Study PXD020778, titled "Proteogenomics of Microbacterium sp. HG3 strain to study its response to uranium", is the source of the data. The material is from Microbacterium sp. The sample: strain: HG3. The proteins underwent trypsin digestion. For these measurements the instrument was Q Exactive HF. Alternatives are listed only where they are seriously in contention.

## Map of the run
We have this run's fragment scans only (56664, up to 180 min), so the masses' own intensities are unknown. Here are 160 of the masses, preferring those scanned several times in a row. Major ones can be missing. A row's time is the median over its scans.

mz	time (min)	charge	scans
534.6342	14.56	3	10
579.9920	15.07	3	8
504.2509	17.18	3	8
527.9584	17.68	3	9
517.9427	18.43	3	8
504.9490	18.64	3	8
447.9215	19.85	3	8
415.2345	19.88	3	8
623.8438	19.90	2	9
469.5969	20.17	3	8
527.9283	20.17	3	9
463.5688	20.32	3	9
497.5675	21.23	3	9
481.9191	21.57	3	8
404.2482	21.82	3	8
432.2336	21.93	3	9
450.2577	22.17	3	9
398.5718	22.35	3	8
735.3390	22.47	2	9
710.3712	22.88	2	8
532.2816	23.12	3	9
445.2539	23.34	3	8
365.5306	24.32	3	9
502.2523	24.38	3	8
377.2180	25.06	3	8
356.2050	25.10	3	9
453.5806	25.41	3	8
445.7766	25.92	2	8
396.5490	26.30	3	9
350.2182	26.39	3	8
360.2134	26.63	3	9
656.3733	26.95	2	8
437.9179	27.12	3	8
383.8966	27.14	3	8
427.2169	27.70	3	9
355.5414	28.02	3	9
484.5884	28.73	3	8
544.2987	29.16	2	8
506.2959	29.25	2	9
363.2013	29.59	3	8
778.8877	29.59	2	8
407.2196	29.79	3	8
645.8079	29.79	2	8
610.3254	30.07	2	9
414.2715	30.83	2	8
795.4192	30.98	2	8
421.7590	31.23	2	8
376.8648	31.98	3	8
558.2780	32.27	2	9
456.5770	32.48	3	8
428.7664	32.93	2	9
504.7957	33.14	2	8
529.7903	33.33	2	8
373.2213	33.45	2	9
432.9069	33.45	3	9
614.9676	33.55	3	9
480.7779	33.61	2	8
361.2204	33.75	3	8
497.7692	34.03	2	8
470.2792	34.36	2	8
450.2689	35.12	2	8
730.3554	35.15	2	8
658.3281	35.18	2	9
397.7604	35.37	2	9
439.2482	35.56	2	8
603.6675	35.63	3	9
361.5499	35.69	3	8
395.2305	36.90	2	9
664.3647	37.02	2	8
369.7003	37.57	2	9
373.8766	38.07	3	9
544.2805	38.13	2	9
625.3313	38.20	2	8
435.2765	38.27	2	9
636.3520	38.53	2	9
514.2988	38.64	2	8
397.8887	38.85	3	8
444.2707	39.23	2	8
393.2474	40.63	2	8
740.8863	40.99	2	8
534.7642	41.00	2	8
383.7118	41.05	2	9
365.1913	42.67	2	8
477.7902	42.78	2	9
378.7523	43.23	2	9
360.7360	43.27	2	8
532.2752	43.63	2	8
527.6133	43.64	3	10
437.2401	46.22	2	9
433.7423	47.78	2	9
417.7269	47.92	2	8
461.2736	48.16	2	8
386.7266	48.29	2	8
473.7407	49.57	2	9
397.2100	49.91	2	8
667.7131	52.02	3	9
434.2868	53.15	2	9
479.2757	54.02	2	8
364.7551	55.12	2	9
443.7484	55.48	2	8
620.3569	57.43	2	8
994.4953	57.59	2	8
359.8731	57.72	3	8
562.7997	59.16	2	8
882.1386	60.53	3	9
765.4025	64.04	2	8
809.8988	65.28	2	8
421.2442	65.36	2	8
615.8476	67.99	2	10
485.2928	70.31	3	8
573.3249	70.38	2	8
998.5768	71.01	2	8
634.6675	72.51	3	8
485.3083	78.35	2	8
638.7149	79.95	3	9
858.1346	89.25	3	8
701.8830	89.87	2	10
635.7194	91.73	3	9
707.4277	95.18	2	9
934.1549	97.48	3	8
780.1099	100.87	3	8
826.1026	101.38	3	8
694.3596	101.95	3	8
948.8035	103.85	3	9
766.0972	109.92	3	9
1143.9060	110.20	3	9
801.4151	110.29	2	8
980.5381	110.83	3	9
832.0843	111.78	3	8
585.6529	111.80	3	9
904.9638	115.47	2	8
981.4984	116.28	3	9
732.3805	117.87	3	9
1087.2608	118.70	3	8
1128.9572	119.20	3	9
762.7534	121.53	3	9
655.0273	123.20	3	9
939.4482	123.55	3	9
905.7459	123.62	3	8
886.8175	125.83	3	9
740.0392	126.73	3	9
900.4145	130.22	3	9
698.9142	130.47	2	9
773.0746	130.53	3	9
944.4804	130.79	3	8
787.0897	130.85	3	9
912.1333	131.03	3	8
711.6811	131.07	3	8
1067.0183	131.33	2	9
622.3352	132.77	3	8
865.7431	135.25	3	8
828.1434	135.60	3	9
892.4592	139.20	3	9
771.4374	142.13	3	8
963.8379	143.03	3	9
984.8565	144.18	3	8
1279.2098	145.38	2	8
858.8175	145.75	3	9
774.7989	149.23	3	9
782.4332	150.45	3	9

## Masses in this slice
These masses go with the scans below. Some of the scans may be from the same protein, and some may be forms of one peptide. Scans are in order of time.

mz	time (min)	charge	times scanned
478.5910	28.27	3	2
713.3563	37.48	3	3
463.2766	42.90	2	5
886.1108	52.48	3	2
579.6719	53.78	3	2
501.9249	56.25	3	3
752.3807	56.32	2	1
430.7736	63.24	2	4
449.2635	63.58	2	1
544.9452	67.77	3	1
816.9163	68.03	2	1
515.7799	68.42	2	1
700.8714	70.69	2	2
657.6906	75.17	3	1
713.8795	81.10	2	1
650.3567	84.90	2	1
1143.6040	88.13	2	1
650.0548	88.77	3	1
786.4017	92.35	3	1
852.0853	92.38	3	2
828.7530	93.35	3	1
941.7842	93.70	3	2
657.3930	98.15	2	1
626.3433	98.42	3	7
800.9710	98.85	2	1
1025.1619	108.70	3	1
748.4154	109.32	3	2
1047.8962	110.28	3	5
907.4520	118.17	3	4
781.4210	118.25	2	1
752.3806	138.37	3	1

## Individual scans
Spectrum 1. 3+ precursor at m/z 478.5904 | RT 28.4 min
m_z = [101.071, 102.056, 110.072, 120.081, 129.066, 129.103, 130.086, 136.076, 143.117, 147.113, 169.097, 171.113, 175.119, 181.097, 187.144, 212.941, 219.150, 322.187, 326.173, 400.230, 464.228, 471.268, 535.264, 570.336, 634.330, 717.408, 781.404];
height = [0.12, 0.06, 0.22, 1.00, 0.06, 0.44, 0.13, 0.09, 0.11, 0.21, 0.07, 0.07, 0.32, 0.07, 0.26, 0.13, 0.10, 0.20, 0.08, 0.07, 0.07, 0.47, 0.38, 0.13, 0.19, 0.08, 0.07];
Fragment annotation:
ion	m/z
a_1	101.071
immonium E	102.056
b_2-H2O²⁺	120.081
VA-CO internal	143.117
AP internal	169.097
VA internal	171.113
y_1	175.119
PEV internal	326.173
y_4-CH4SO	400.230
y_4	464.228
y_5-CH4SO	471.268
y_5	535.264
y_6-CH4SO	570.336
y_6	634.330
y_7-CH4SO	717.408
y_7	781.404
Hits: {"QKAPEVFVAM(ox)AAR": "probable, 90%"}

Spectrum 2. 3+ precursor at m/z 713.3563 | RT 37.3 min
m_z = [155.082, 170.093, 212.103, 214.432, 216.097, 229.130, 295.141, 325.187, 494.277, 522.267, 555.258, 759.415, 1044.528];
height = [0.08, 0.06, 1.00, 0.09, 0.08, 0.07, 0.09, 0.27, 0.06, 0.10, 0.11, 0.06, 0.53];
Fragment annotation:
ion	m/z
b_3	216.097
b_4-H2O	295.141
PNI internal	325.187
b_6-H2O	522.267
PGM(ox)GPV internal	555.258
y_8	759.415
y_11	1044.528
Hits: {"GGTPNIPGM(ox)GPVPGMGRPGASSK": "possible, 60%"}

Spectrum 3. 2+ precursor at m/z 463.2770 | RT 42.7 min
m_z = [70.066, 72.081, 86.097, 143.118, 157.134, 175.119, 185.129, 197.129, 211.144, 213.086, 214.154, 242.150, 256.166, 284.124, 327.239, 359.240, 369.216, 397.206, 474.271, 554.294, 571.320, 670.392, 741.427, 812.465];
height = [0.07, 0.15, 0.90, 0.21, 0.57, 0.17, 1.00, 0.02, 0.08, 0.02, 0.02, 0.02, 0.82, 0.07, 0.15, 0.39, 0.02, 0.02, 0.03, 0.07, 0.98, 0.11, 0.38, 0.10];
Fragment annotation:
ion	m/z
immonium P	70.066
immonium V	72.081
immonium L/I	86.097
a_2	157.134
y_1	175.119
b_2	185.129
VP internal	197.129
PD internal	213.086
AAV internal	242.150
b_3	256.166
PDA internal	284.124
y_3	359.240
PDAL internal	397.206
y_4	474.271
y_5-NH3	554.294
y_5	571.320
y_6	670.392
y_7	741.427
y_8	812.465
Hits: {"LAAVPDALR": "confident, 99%"}

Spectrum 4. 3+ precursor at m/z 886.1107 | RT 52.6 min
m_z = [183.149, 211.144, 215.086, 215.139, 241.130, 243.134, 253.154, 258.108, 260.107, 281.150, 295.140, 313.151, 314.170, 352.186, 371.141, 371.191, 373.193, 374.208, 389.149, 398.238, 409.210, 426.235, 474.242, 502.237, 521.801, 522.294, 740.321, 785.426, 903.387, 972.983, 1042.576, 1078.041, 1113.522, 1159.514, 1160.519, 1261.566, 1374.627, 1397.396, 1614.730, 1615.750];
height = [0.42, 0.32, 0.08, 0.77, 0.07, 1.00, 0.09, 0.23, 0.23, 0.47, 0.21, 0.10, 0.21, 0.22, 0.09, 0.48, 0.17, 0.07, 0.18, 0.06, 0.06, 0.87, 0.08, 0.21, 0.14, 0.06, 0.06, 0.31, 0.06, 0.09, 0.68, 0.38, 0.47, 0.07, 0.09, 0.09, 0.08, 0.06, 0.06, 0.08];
Fragment annotation:
ion	m/z
PL-CO internal	183.149
PL internal	211.144
a_2	215.139
b_2	243.134
EAG internal	258.108
AGM internal	260.107
PSQ-H2O internal	295.140
PSQ internal	313.151
b_3	314.170
b_4	371.191
PLY internal	374.208
EAGM internal	389.149
b_5	502.237
y_10²⁺	521.801
y_8	785.426
y_18²⁺	972.983
y_10	1042.576
y_20²⁺	1078.041
b_15	1614.730
Hits: {"LEAGMPLYGHELSTDTRPSQAGLGR": "probable, 90%"}

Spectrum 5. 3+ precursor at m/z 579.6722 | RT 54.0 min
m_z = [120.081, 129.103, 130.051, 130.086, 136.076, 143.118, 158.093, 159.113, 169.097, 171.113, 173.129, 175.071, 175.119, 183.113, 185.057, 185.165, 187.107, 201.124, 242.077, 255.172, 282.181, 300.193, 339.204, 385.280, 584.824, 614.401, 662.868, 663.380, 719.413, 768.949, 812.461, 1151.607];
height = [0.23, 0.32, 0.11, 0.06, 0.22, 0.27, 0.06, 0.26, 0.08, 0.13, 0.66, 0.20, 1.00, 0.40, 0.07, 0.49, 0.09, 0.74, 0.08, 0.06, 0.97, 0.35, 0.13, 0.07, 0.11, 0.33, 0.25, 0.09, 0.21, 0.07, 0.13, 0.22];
Fragment annotation:
ion	m/z
IG-CO internal	143.118
y_1-NH3	158.093
SV-CO internal	159.113
SV-H2O internal	169.097
IG internal	171.113
a_2	173.129
y_1	175.119
b_2-H2O	183.113
SV internal	187.107
b_2	201.124
b_3-H2O	282.181
b_3	300.193
y_10²⁺	584.824
y_5	614.401
y_12²⁺	662.868
y_13²⁺	719.413
y_14²⁺	768.949
y_15²⁺	812.461
y_10-NH3	1151.607
Hits: {"ISVIGVGPERDQVIVR": "probable, 90%"}

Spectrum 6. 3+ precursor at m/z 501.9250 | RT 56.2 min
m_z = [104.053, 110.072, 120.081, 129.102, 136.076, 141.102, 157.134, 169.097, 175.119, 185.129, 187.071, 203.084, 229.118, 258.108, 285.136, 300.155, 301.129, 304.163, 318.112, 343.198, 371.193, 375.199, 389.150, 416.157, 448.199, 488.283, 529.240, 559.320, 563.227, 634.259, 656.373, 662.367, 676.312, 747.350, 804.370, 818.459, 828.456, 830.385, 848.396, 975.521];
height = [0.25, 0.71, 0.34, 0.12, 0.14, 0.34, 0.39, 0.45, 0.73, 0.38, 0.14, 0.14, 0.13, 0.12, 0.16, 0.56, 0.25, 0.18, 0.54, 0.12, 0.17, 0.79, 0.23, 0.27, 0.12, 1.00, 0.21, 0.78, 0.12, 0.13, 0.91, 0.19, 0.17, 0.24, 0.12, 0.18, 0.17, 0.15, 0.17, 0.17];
Fragment annotation:
ion	m/z
immonium H	110.072
immonium F	120.081
immonium Y	136.076
PA-CO internal	141.102
AL-CO internal	157.134
PA internal	169.097
y_1	175.119
AL internal	185.129
b_2	229.118
HF internal	285.136
YH internal	301.129
y_2	304.163
y_3	375.199
DYH internal	416.157
YHF internal	448.199
y_4	488.283
b_4	529.240
y_5	559.320
DYHF internal	563.227
y_6	656.373
b_5	676.312
b_6	747.350
y_8	828.456
b_7-H2O	830.385
b_7	848.396
y_9	975.521
Hits: {"IDYHFATPALAER": "confident, 99%"}

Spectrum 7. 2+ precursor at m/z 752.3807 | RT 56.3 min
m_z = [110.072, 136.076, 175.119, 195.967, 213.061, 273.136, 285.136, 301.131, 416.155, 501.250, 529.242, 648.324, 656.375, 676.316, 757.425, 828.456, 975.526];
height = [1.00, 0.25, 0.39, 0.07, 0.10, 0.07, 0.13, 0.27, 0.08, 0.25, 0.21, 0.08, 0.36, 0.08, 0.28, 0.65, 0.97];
The same neutral mass as scan 6, in a different charge state and at about the same time. The peaks in common include scan 6's b_4, b_5, y_1, y_6, y_8 and y_9.
Fragment annotation:
ion	m/z
immonium H	110.072
immonium Y	136.076
y_1	175.119
YH-CO internal	273.136
HF internal	285.136
YH internal	301.131
DYH internal	416.155
a_4	501.250
b_4	529.242
y_6	656.375
b_5	676.316
y_7	757.425
y_8	828.456
y_9	975.526
Hits: {"IDYHFATPALAER": "probable, 90%"}

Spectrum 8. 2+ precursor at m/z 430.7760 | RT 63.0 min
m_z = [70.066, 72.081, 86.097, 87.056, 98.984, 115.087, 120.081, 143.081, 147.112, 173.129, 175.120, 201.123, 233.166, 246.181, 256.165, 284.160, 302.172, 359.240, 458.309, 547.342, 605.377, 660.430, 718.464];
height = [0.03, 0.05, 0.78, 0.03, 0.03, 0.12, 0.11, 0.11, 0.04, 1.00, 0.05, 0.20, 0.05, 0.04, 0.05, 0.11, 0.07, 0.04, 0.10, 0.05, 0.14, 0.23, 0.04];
Fragment annotation:
ion	m/z
immonium V	72.081
immonium L/I	86.097
y_1	147.112
a_2	173.129
b_2	201.123
y_2	246.181
LST-H2O internal	284.160
LST internal	302.172
y_5	547.342
y_6	660.430
Hits: {"SILSTLVK": "confident, 98%"}
From: Thiol-disulfide isomerase (MLI01_20600, A0A4Y4B5P8, Microbacterium maritypicum)
Apparently also in the isolation window: AALFVALR/2 at m/z 430.77, with b_2 143.081, y_1 175.120, b_3 256.165, y_3 359.240, y_4 458.309, y_5 605.377, y_6 718.464

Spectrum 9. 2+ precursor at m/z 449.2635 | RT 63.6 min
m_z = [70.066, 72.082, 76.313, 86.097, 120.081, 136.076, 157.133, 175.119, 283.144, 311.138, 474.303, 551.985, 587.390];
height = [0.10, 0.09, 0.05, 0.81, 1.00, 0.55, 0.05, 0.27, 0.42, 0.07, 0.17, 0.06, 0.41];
Fragment annotation:
ion	m/z
immonium V	72.082
immonium L/I	86.097
immonium F	120.081
immonium Y	136.076
y_1	175.119
a_2	283.144
b_2	311.138
y_4	474.303
y_5	587.390
Hits: {"FYISVIR": "probable, 95%"}
From: Amino acid ABC transporter permease (NMQ05_14235, A0ACD4B3L4, Microbacterium maritypicum)

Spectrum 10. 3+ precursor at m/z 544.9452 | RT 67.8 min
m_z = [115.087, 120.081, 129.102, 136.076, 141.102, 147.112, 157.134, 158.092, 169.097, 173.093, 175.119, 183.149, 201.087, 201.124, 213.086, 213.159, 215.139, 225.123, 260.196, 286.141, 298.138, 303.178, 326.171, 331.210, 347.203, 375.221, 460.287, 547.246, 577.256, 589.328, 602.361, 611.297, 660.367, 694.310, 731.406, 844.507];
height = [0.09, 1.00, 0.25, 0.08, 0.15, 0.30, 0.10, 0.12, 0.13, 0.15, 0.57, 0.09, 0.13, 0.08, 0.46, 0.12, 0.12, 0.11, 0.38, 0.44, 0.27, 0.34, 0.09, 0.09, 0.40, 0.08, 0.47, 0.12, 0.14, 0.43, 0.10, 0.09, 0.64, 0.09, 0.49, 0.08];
Fragment annotation:
ion	m/z
immonium F	120.081
y_1-NH3	158.092
AT internal	173.093
y_1	175.119
AE internal	201.087
PD internal	213.086
PDL internal	326.171
y_3	347.203
y_4	460.287
b_5	577.256
y_5	589.328
y_6	660.367
y_7	731.406
Hits: {"FAQTEPDLAAELATR": "confident, 99%"}

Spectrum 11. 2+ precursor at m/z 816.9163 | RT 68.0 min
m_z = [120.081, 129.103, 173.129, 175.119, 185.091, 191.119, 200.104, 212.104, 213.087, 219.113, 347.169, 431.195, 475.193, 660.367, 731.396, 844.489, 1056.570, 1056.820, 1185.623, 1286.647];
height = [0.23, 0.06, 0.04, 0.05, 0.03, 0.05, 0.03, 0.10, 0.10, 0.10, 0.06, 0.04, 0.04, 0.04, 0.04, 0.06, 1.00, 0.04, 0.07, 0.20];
Fragment annotation:
ion	m/z
immonium F	120.081
y_1	175.119
PD-CO internal	185.091
a_2	191.119
AQ internal	200.104
PD internal	213.087
b_2	219.113
b_3	347.169
b_4-NH3	431.195
y_6	660.367
y_8	844.489
y_10	1056.570
Hits: {"FAQTEPDLAAELATR": "confident, 99%"}

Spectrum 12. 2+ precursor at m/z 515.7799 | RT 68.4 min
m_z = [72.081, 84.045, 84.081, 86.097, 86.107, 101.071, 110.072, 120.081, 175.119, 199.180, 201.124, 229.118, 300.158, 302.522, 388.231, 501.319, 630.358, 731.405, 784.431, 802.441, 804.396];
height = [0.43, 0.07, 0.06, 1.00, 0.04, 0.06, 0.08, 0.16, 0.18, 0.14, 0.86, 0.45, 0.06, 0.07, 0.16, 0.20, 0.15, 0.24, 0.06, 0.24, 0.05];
Fragment annotation:
ion	m/z
immonium V	72.081
immonium E-H2O	84.045
immonium L/I	86.097
y_1	175.119
a_2	201.124
b_2	229.118
b_3	300.158
y_4	388.231
y_5	501.319
y_6	630.358
y_7	731.405
y_8-H2O	784.431
y_8	802.441
Hits: {"DLATELGVGR": "confident, 99%"}
From: GntR family transcriptional regulator (PWF71_13095, A0AAJ5SKL9, Microbacterium maritypicum)

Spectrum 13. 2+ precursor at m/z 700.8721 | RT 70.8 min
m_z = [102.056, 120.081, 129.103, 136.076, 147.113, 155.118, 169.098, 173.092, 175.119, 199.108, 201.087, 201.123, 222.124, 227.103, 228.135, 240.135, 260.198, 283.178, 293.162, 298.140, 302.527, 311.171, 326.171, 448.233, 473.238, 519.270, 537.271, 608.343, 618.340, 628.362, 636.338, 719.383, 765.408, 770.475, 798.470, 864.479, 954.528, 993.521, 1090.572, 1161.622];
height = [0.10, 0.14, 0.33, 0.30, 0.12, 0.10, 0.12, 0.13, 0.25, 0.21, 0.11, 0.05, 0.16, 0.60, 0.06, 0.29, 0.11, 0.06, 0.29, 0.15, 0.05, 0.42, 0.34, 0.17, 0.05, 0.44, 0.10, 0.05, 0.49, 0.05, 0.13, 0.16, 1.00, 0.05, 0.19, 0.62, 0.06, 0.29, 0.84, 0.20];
Fragment annotation:
ion	m/z
immonium E	102.056
immonium F	120.081
AP internal	169.098
y_1	175.119
PE-CO internal	199.108
b_2-H2O	222.124
PE internal	227.103
b_2	240.135
a_3	283.178
b_3-H2O	293.162
APE internal	298.140
b_3	311.171
PEV internal	326.171
y_4	448.233
PEVF internal	473.238
y_5	519.270
b_5	537.271
a_6	608.343
y_6	618.340
b_6	636.338
y_7	765.408
y_8	864.479
y_9	993.521
y_10	1090.572
y_11	1161.622
Hits: {"(pyro)-QKAPEVFVAMAAR": "confident, 99%"}

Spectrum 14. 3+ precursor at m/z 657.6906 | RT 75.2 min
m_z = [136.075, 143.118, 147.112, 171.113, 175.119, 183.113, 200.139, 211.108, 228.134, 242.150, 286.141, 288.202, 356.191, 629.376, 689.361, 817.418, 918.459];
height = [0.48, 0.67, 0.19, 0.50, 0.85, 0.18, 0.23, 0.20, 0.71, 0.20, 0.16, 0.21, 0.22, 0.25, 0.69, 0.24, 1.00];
Fragment annotation:
ion	m/z
y_1	175.119
a_2	200.139
b_2-NH3	211.108
b_2	228.134
QL internal	242.150
y_2	288.202
b_3	356.191
y_6	689.361
y_7	817.418
y_8	918.459
Hits: {"VQQLLEQTLTQANSEIR": "probable, 90%"}

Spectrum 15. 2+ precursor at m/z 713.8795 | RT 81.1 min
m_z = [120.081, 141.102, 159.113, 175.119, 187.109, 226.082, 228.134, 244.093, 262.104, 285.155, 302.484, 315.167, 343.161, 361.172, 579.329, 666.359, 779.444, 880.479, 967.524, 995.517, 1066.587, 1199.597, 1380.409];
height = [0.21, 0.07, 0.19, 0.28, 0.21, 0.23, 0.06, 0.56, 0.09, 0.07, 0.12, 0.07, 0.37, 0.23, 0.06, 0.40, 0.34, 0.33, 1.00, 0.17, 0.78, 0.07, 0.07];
Fragment annotation:
ion	m/z
immonium F	120.081
SV-CO internal	159.113
y_1	175.119
SV internal	187.109
b_3-H2O	244.093
b_3	262.104
b_4-H2O	343.161
b_4	361.172
y_5	579.329
y_6	666.359
y_7	779.444
y_8	880.479
y_9	967.524
y_10	1066.587
Hits: {"SSSVVSTLSSAVFR": "confident, 99%"}
From: ABC-F family ATP-binding cassette domain-containing protein (PWF71_11235, A0AAJ5SI41, Microbacterium maritypicum)

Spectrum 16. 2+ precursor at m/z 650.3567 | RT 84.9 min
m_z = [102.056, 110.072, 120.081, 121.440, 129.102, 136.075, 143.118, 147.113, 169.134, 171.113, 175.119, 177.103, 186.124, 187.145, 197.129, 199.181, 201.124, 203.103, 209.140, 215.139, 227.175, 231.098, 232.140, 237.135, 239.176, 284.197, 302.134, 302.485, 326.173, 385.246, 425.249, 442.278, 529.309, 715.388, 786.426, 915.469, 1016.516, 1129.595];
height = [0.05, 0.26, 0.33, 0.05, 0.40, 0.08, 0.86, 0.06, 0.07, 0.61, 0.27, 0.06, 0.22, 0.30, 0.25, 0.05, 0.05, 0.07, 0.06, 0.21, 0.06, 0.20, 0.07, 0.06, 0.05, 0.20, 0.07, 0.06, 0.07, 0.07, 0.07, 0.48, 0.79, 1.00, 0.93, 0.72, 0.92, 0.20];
Fragment annotation:
ion	m/z
immonium E	102.056
a_2	143.118
b_2	171.113
y_1	175.119
LT-CO internal	187.145
LT-H2O internal	197.129
IL-CO internal	199.181
TE-CO internal	203.103
LT internal	215.139
IL internal	227.175
TE internal	231.098
y_2	232.140
b_3	284.197
TEA internal	302.134
b_4	385.246
y_4-NH3	425.249
y_4	442.278
y_5	529.309
y_6	715.388
y_7	786.426
y_8	915.469
y_9	1016.516
y_10	1129.595
Hits: {"GILTEAWSPLGR": "confident, 99%"}
From: 2,5-diketo-D-gluconic acid reductase (MLI01_19990, A0A4Y4BA00, Microbacterium maritypicum)

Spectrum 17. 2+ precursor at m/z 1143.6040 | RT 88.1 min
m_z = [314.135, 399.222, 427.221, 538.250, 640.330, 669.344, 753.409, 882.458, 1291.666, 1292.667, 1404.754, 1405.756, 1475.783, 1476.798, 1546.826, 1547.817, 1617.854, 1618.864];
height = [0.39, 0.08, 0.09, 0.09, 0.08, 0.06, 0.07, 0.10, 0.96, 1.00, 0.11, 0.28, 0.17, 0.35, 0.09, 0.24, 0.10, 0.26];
Fragment annotation:
ion	m/z
PTD internal	314.135
LPTD internal	427.221
b_5-H2O	538.250
b_6	669.344
b_9	882.458
y_12	1291.666
y_12+i	1292.667
y_13	1404.754
y_14	1475.783
y_15	1546.826
y_16	1617.854
Hits: {"ELPTDIAAALPAFEAGKEVSTR": "possible, 60%"}

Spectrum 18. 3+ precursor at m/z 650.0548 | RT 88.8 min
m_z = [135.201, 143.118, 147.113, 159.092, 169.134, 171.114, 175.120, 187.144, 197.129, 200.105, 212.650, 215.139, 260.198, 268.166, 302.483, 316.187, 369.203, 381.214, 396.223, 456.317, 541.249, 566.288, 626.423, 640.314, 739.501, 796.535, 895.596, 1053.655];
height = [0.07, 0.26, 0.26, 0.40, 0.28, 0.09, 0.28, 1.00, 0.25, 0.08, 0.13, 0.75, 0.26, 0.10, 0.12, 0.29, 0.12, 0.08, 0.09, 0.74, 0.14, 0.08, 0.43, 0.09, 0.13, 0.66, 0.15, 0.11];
Fragment annotation:
ion	m/z
VA-CO internal	143.118
y_1	147.113
VA internal	171.114
a_2	187.144
b_2-H2O	197.129
b_2	215.139
y_2	260.198
PVA internal	268.166
b_3	316.187
PSPV internal	381.214
PVAQ internal	396.223
y_4	456.317
y_6	626.423
y_7	739.501
y_8	796.535
y_9	895.596
y_11	1053.655
Hits: {"TLTPSPVAQSAVGLGLPVIK": "confident, 99%"}

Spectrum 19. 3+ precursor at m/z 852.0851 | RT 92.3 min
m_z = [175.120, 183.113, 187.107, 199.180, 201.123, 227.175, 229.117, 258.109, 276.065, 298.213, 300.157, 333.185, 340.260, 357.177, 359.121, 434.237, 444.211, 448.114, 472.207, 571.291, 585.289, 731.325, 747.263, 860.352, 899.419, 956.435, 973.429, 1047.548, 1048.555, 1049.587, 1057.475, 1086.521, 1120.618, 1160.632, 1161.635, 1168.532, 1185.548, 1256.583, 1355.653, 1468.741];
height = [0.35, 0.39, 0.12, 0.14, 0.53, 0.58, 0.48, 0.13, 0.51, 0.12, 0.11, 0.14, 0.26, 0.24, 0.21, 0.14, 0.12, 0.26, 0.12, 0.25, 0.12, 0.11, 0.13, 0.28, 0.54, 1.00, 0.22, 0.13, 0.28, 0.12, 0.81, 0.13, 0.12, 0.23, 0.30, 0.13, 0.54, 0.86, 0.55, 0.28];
Fragment annotation:
ion	m/z
y_1	175.120
IL-CO internal	199.180
a_2	201.123
IL internal	227.175
b_2	229.117
DC(cam) internal	276.065
AIL internal	298.213
DAI internal	300.157
y_3	333.185
ILL internal	340.260
GDAI internal	357.177
DGDA internal	359.121
y_4	434.237
DC(cam)DG internal	448.114
y_5	571.291
y_6	731.325
b_7	747.263
b_8	860.352
y_8	899.419
y_9	956.435
b_9	973.429
y_10	1057.475
b_10	1086.521
y_11-NH3	1168.532
y_11	1185.548
y_12	1256.583
y_13	1355.653
y_14	1468.741
Hits: {"LDC(cam)DGDAILLLVAQTGPAC(cam)HTGTR": "confident, 99%"}
From: Phosphoribosyl-AMP cyclohydrolase (hisI, A0A4Y4B5G8, Microbacterium maritypicum)

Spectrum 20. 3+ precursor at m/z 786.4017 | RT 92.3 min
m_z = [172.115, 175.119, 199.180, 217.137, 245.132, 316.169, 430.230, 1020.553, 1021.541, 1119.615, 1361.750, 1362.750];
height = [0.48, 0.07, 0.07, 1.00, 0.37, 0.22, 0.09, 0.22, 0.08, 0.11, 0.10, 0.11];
Fragment annotation:
ion	m/z
a_2	217.137
b_2	245.132
b_3	316.169
y_4	430.230
y_9	1020.553
y_10	1119.615
y_12	1361.750
y_12+i	1362.750
Hits: {"MIAMSGEYIEIVYTGLRPGEK": "probable, 90%"}

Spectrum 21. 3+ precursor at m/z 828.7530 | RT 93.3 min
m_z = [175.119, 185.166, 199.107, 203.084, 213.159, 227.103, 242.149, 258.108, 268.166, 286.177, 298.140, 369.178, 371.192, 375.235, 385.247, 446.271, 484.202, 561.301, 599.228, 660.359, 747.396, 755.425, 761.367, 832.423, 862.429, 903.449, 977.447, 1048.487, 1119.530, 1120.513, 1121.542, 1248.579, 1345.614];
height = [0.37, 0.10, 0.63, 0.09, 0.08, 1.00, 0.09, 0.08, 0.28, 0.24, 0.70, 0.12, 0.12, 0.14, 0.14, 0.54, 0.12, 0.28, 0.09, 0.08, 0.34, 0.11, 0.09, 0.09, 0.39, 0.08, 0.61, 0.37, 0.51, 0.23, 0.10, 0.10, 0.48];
Fragment annotation:
ion	m/z
y_1	175.119
LV-CO internal	185.166
PE-CO internal	199.107
LV internal	213.159
PE internal	227.103
LQ internal	242.149
QE internal	258.108
b_3-H2O	268.166
b_3	286.177
PEA internal	298.140
DGVP internal	369.178
LQE internal	371.192
y_3	375.235
b_4	385.247
y_4	446.271
PEAAD internal	484.202
y_5	561.301
PEAADD internal	599.228
y_6	660.359
y_7	747.396
b_7	755.425
y_8	862.429
y_9	977.447
y_10	1048.487
y_11	1119.530
y_12	1248.579
y_13	1345.614
Hits: {"ATLVLQEIDGVPEAADDSVDASLR": "confident, 99%"}

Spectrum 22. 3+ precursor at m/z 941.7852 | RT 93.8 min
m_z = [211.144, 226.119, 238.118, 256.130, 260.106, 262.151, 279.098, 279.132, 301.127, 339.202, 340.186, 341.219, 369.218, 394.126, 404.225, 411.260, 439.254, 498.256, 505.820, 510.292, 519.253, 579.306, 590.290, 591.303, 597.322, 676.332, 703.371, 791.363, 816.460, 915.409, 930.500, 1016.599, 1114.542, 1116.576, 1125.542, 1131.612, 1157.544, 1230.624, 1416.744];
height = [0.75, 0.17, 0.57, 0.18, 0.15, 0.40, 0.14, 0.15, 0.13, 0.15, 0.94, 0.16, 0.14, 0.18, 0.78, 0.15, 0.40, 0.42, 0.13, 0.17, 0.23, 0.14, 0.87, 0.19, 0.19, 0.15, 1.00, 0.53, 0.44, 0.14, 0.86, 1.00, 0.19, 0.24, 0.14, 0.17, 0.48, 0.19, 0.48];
Fragment annotation: no assignments
Hits: no reliable match
A peptide near this m/z would explain some peaks: YDDYNGPRPALAAGMNWNLLADASAR/3 at m/z 941.44, with b_2 279.098, b_3 394.126, y_4 404.225, y_5 519.253, y_6 590.290, y_7 703.371, y_8 816.460, y_9 930.500, y_10 1116.576, y_11 1230.624

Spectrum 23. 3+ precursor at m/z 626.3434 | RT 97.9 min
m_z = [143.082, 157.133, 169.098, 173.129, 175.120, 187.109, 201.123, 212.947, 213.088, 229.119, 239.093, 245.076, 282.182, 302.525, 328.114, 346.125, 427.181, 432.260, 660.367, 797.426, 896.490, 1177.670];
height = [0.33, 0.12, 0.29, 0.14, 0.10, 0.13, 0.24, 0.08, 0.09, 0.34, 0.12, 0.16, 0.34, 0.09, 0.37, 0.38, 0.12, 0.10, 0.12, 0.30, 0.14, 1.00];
Fragment annotation:
ion	m/z
b_2	143.082
PA internal	169.098
TV-CO internal	173.129
y_1	175.120
TV internal	201.123
ID internal	229.119
DE internal	245.076
PAL internal	282.182
DET-H2O internal	328.114
DET internal	346.125
y_4	432.260
y_6	660.367
y_7	797.426
y_8	896.490
y_11	1177.670
Hits: {"AAIDETVPALVHDLVASR": "probable, 90%"}

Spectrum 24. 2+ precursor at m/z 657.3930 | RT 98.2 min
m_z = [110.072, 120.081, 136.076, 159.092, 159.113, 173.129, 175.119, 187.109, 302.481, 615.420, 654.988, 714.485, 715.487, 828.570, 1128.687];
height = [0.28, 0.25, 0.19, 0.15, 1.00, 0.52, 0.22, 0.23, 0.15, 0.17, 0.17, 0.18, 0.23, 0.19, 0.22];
Fragment annotation:
ion	m/z
a_2	159.113
y_1	175.119
b_2	187.109
y_5	615.420
y_6	714.485
Hits: {"SVDNALVLTLLR": "probable, 90%"}
From: Uncharacterized protein (MLI01_16600, A0A4Y4B4K8, Microbacterium maritypicum)

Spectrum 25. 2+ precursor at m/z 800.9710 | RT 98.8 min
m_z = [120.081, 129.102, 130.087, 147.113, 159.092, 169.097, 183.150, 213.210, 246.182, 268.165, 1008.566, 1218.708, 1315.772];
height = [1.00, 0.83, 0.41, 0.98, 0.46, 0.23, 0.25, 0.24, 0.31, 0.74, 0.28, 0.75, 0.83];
Fragment annotation:
ion	m/z
immonium F	120.081
y_1-H2O	129.102
y_1-NH3	130.087
y_1	147.113
b_2-H2O	169.097
y_2	246.182
b_3-H2O	268.165
y_9	1008.566
y_11	1218.708
y_12	1315.772
Hits: {"VSVPPLSNTFISLVK": "probable, 90%"}
From: Amino acid ABC transporter permease (NMQ05_14235, A0ACD4B3L4, Microbacterium maritypicum)

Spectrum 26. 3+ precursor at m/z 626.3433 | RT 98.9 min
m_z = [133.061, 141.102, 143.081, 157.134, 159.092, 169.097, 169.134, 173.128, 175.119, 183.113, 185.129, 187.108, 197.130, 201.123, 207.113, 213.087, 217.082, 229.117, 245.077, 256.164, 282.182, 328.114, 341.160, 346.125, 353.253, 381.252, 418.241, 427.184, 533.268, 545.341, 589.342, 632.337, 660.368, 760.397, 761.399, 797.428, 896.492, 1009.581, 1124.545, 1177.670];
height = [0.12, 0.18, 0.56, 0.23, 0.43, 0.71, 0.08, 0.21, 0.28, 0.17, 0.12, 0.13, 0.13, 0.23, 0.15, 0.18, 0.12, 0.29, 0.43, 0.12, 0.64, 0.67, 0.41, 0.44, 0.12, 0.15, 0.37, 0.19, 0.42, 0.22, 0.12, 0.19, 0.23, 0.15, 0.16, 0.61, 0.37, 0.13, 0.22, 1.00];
The same precursor as scan 23. Shared peaks include scan 23's b_2, y_1, y_6, y_7, y_8 and y_11.
Fragment annotation:
ion	m/z
b_2	143.081
y_1	175.119
b_3	256.164
PAL internal	282.182
DET-H2O internal	328.114
DET internal	346.125
VPAL internal	381.252
y_5	545.341
y_11²⁺	589.342
y_6	660.368
y_7	797.428
y_8	896.492
y_9	1009.581
y_11	1177.670
Hits: {"AAIDETVPALVHDLVASR": "confident, 99%"}
Apparently also in the isolation window: VSIPGWISFEQVDTAAR/3 at m/z 625.99, with b_2 187.108, y_4 418.241, y_5 533.268, y_6 632.337, y_7 760.397

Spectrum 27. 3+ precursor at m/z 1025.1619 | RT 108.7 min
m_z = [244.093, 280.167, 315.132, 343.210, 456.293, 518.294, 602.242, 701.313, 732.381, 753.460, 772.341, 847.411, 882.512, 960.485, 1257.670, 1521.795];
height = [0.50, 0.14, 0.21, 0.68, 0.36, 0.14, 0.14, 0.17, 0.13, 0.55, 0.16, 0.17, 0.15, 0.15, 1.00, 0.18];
Fragment annotation:
ion	m/z
b_2	244.093
b_3	315.132
y_5	518.294
b_6	602.242
b_7	701.313
y_7	732.381
b_8	772.341
y_8	847.411
y_9	960.485
y_12	1257.670
y_14	1521.795
Hits: {"DQADTAVAFANEYGVTYPSLIDVDTAQAK": "probable, 90%"}
From: Thiol-disulfide isomerase (MLI01_20600, A0A4Y4B5P8, Microbacterium maritypicum)

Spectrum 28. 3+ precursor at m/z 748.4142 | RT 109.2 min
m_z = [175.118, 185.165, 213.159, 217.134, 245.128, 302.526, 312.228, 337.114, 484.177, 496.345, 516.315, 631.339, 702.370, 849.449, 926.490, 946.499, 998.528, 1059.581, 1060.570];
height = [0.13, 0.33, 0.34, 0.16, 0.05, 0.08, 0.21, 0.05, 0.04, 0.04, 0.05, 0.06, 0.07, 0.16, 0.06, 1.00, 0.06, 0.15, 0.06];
Fragment annotation: no assignments
Hits: no reliable match

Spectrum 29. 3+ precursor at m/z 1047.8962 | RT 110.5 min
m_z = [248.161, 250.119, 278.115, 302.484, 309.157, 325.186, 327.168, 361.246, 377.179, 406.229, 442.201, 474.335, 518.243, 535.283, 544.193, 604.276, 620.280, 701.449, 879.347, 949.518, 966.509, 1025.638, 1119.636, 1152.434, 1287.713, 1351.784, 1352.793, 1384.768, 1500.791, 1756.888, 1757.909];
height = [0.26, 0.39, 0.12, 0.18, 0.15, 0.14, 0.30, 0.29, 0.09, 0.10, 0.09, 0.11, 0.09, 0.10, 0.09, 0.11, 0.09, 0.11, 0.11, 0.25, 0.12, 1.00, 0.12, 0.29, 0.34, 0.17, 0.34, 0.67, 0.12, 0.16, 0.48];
Fragment annotation: no assignments
Hits: unassigned
A peptide near this m/z would explain some peaks: GSSVEFALGFSHPVLIDPPAGITLTVEGTTK/3 at m/z 1047.56, with y_2 248.161, y_4 406.229, y_9 949.518, y_13 1287.713, y_14 1384.768, b_17 1756.888

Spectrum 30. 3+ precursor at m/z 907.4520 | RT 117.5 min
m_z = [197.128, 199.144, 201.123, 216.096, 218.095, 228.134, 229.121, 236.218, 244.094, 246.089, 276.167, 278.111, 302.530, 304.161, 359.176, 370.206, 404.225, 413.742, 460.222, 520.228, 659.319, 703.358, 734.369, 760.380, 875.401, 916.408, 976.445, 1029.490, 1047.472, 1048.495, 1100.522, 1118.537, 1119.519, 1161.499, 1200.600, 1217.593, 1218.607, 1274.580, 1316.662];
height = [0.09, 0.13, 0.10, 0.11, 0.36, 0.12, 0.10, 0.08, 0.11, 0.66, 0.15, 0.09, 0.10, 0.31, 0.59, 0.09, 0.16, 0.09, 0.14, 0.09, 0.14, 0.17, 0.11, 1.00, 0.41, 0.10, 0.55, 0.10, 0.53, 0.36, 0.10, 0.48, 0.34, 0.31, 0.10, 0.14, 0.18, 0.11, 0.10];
Fragment annotation: no assignments
Hits: none found

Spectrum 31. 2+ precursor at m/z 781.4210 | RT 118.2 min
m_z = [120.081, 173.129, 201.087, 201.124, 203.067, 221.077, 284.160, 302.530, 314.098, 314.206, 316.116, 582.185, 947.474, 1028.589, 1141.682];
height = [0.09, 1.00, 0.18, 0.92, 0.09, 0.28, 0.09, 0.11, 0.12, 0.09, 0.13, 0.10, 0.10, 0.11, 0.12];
Fragment annotation:
ion	m/z
a_2	173.129
AE internal	201.087
b_2	201.124
y_2-H2O	203.067
y_2	221.077
b_3	314.206
AED internal	316.116
y_9	947.474
b_10	1028.589
b_11	1141.682
Hits: {"SILSTLVKDALAEDS": "probable, 90%"}
From: Thiol-disulfide isomerase (MLI01_20600, A0A4Y4B5P8, Microbacterium maritypicum)

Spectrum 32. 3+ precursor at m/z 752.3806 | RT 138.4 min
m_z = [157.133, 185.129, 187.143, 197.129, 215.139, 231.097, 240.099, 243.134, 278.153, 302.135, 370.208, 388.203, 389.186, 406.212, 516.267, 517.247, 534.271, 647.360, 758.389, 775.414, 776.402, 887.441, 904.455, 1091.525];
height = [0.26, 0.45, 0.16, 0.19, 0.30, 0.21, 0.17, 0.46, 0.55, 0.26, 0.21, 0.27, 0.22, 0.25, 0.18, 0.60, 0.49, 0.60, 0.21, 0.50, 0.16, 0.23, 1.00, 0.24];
Fragment annotation:
ion	m/z
a_2	157.133
b_2	185.129
TL-CO internal	187.143
TL-H2O internal	197.129
TL internal	215.139
TE internal	231.097
LE internal	243.134
y_2	278.153
ATE internal	302.135
QLQ internal	370.208
y_3-H2O	388.203
y_3-NH3	389.186
y_3	406.212
y_4-NH3	517.247
y_4	534.271
y_5	647.360
y_6-NH3	758.389
y_6	775.414
y_7	904.455
b_10	1091.525
Hits: {"LATEAFTLEDFLEQLQQMK": "probable, 90%"}

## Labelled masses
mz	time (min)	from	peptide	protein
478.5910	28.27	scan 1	QKAPEVFVAM(ox)AAR	-
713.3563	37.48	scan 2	GGTPNIPGM(ox)GPVPGMGRPGASSK (uncertain)	-
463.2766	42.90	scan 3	LAAVPDALR	-
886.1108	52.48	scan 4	LEAGMPLYGHELSTDTRPSQAGLGR	-
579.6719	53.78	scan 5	ISVIGVGPERDQVIVR	-
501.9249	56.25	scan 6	IDYHFATPALAER	-
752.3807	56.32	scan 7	IDYHFATPALAER	-
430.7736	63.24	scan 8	SILSTLVK	Thiol-disulfide isomerase (A0A4Y4B5P8)
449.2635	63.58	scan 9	FYISVIR	Amino acid ABC transporter permease (A0ACD4B3L4)
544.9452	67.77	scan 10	FAQTEPDLAAELATR	-
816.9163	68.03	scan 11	FAQTEPDLAAELATR	-
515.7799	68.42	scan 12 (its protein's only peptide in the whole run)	DLATELGVGR	GntR family transcriptional regulator (A0AAJ5SKL9) (rests on one peptide)
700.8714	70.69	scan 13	(pyro)-QKAPEVFVAMAAR	-
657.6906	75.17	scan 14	VQQLLEQTLTQANSEIR	-
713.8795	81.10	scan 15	SSSVVSTLSSAVFR	ABC-F family ATP-binding cassette domain-containing protein (A0AAJ5SI41)
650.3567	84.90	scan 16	GILTEAWSPLGR	2,5-diketo-D-gluconic acid reductase (A0A4Y4BA00)
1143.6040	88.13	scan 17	ELPTDIAAALPAFEAGKEVSTR (uncertain)	-
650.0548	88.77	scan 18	TLTPSPVAQSAVGLGLPVIK	-
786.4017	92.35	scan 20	MIAMSGEYIEIVYTGLRPGEK	-
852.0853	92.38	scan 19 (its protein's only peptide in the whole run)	LDC(cam)DGDAILLLVAQTGPAC(cam)HTGTR	hisI (rests on one peptide)
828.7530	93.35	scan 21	ATLVLQEIDGVPEAADDSVDASLR	-
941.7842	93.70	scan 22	not assigned	-
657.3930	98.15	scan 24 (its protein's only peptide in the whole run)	SVDNALVLTLLR	Uncharacterized protein (A0A4Y4B4K8) (rests on one peptide)
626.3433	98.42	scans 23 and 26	AAIDETVPALVHDLVASR	-
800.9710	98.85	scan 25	VSVPPLSNTFISLVK	Amino acid ABC transporter permease (A0ACD4B3L4)
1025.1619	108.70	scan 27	DQADTAVAFANEYGVTYPSLIDVDTAQAK	Thiol-disulfide isomerase (A0A4Y4B5P8)
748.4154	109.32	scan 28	not assigned	-
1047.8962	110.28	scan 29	not assigned	-
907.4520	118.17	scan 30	not assigned	-
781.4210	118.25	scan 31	SILSTLVKDALAEDS	Thiol-disulfide isomerase (A0A4Y4B5P8)
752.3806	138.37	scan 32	LATEAFTLEDFLEQLQQMK	-

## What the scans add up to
- Scans 8, 27 and 31: 3 peptides of Thiol-disulfide isomerase (MLI01_20600, A0A4Y4B5P8, Microbacterium maritypicum). These scans cover residues 138-166 and 202-216 of its 216 residues.
- Scans 9 and 25: 2 peptides of Amino acid ABC transporter permease (NMQ05_14235, A0ACD4B3L4, Microbacterium maritypicum). These scans cover residues 58-64 and 145-159 of its 221 residues.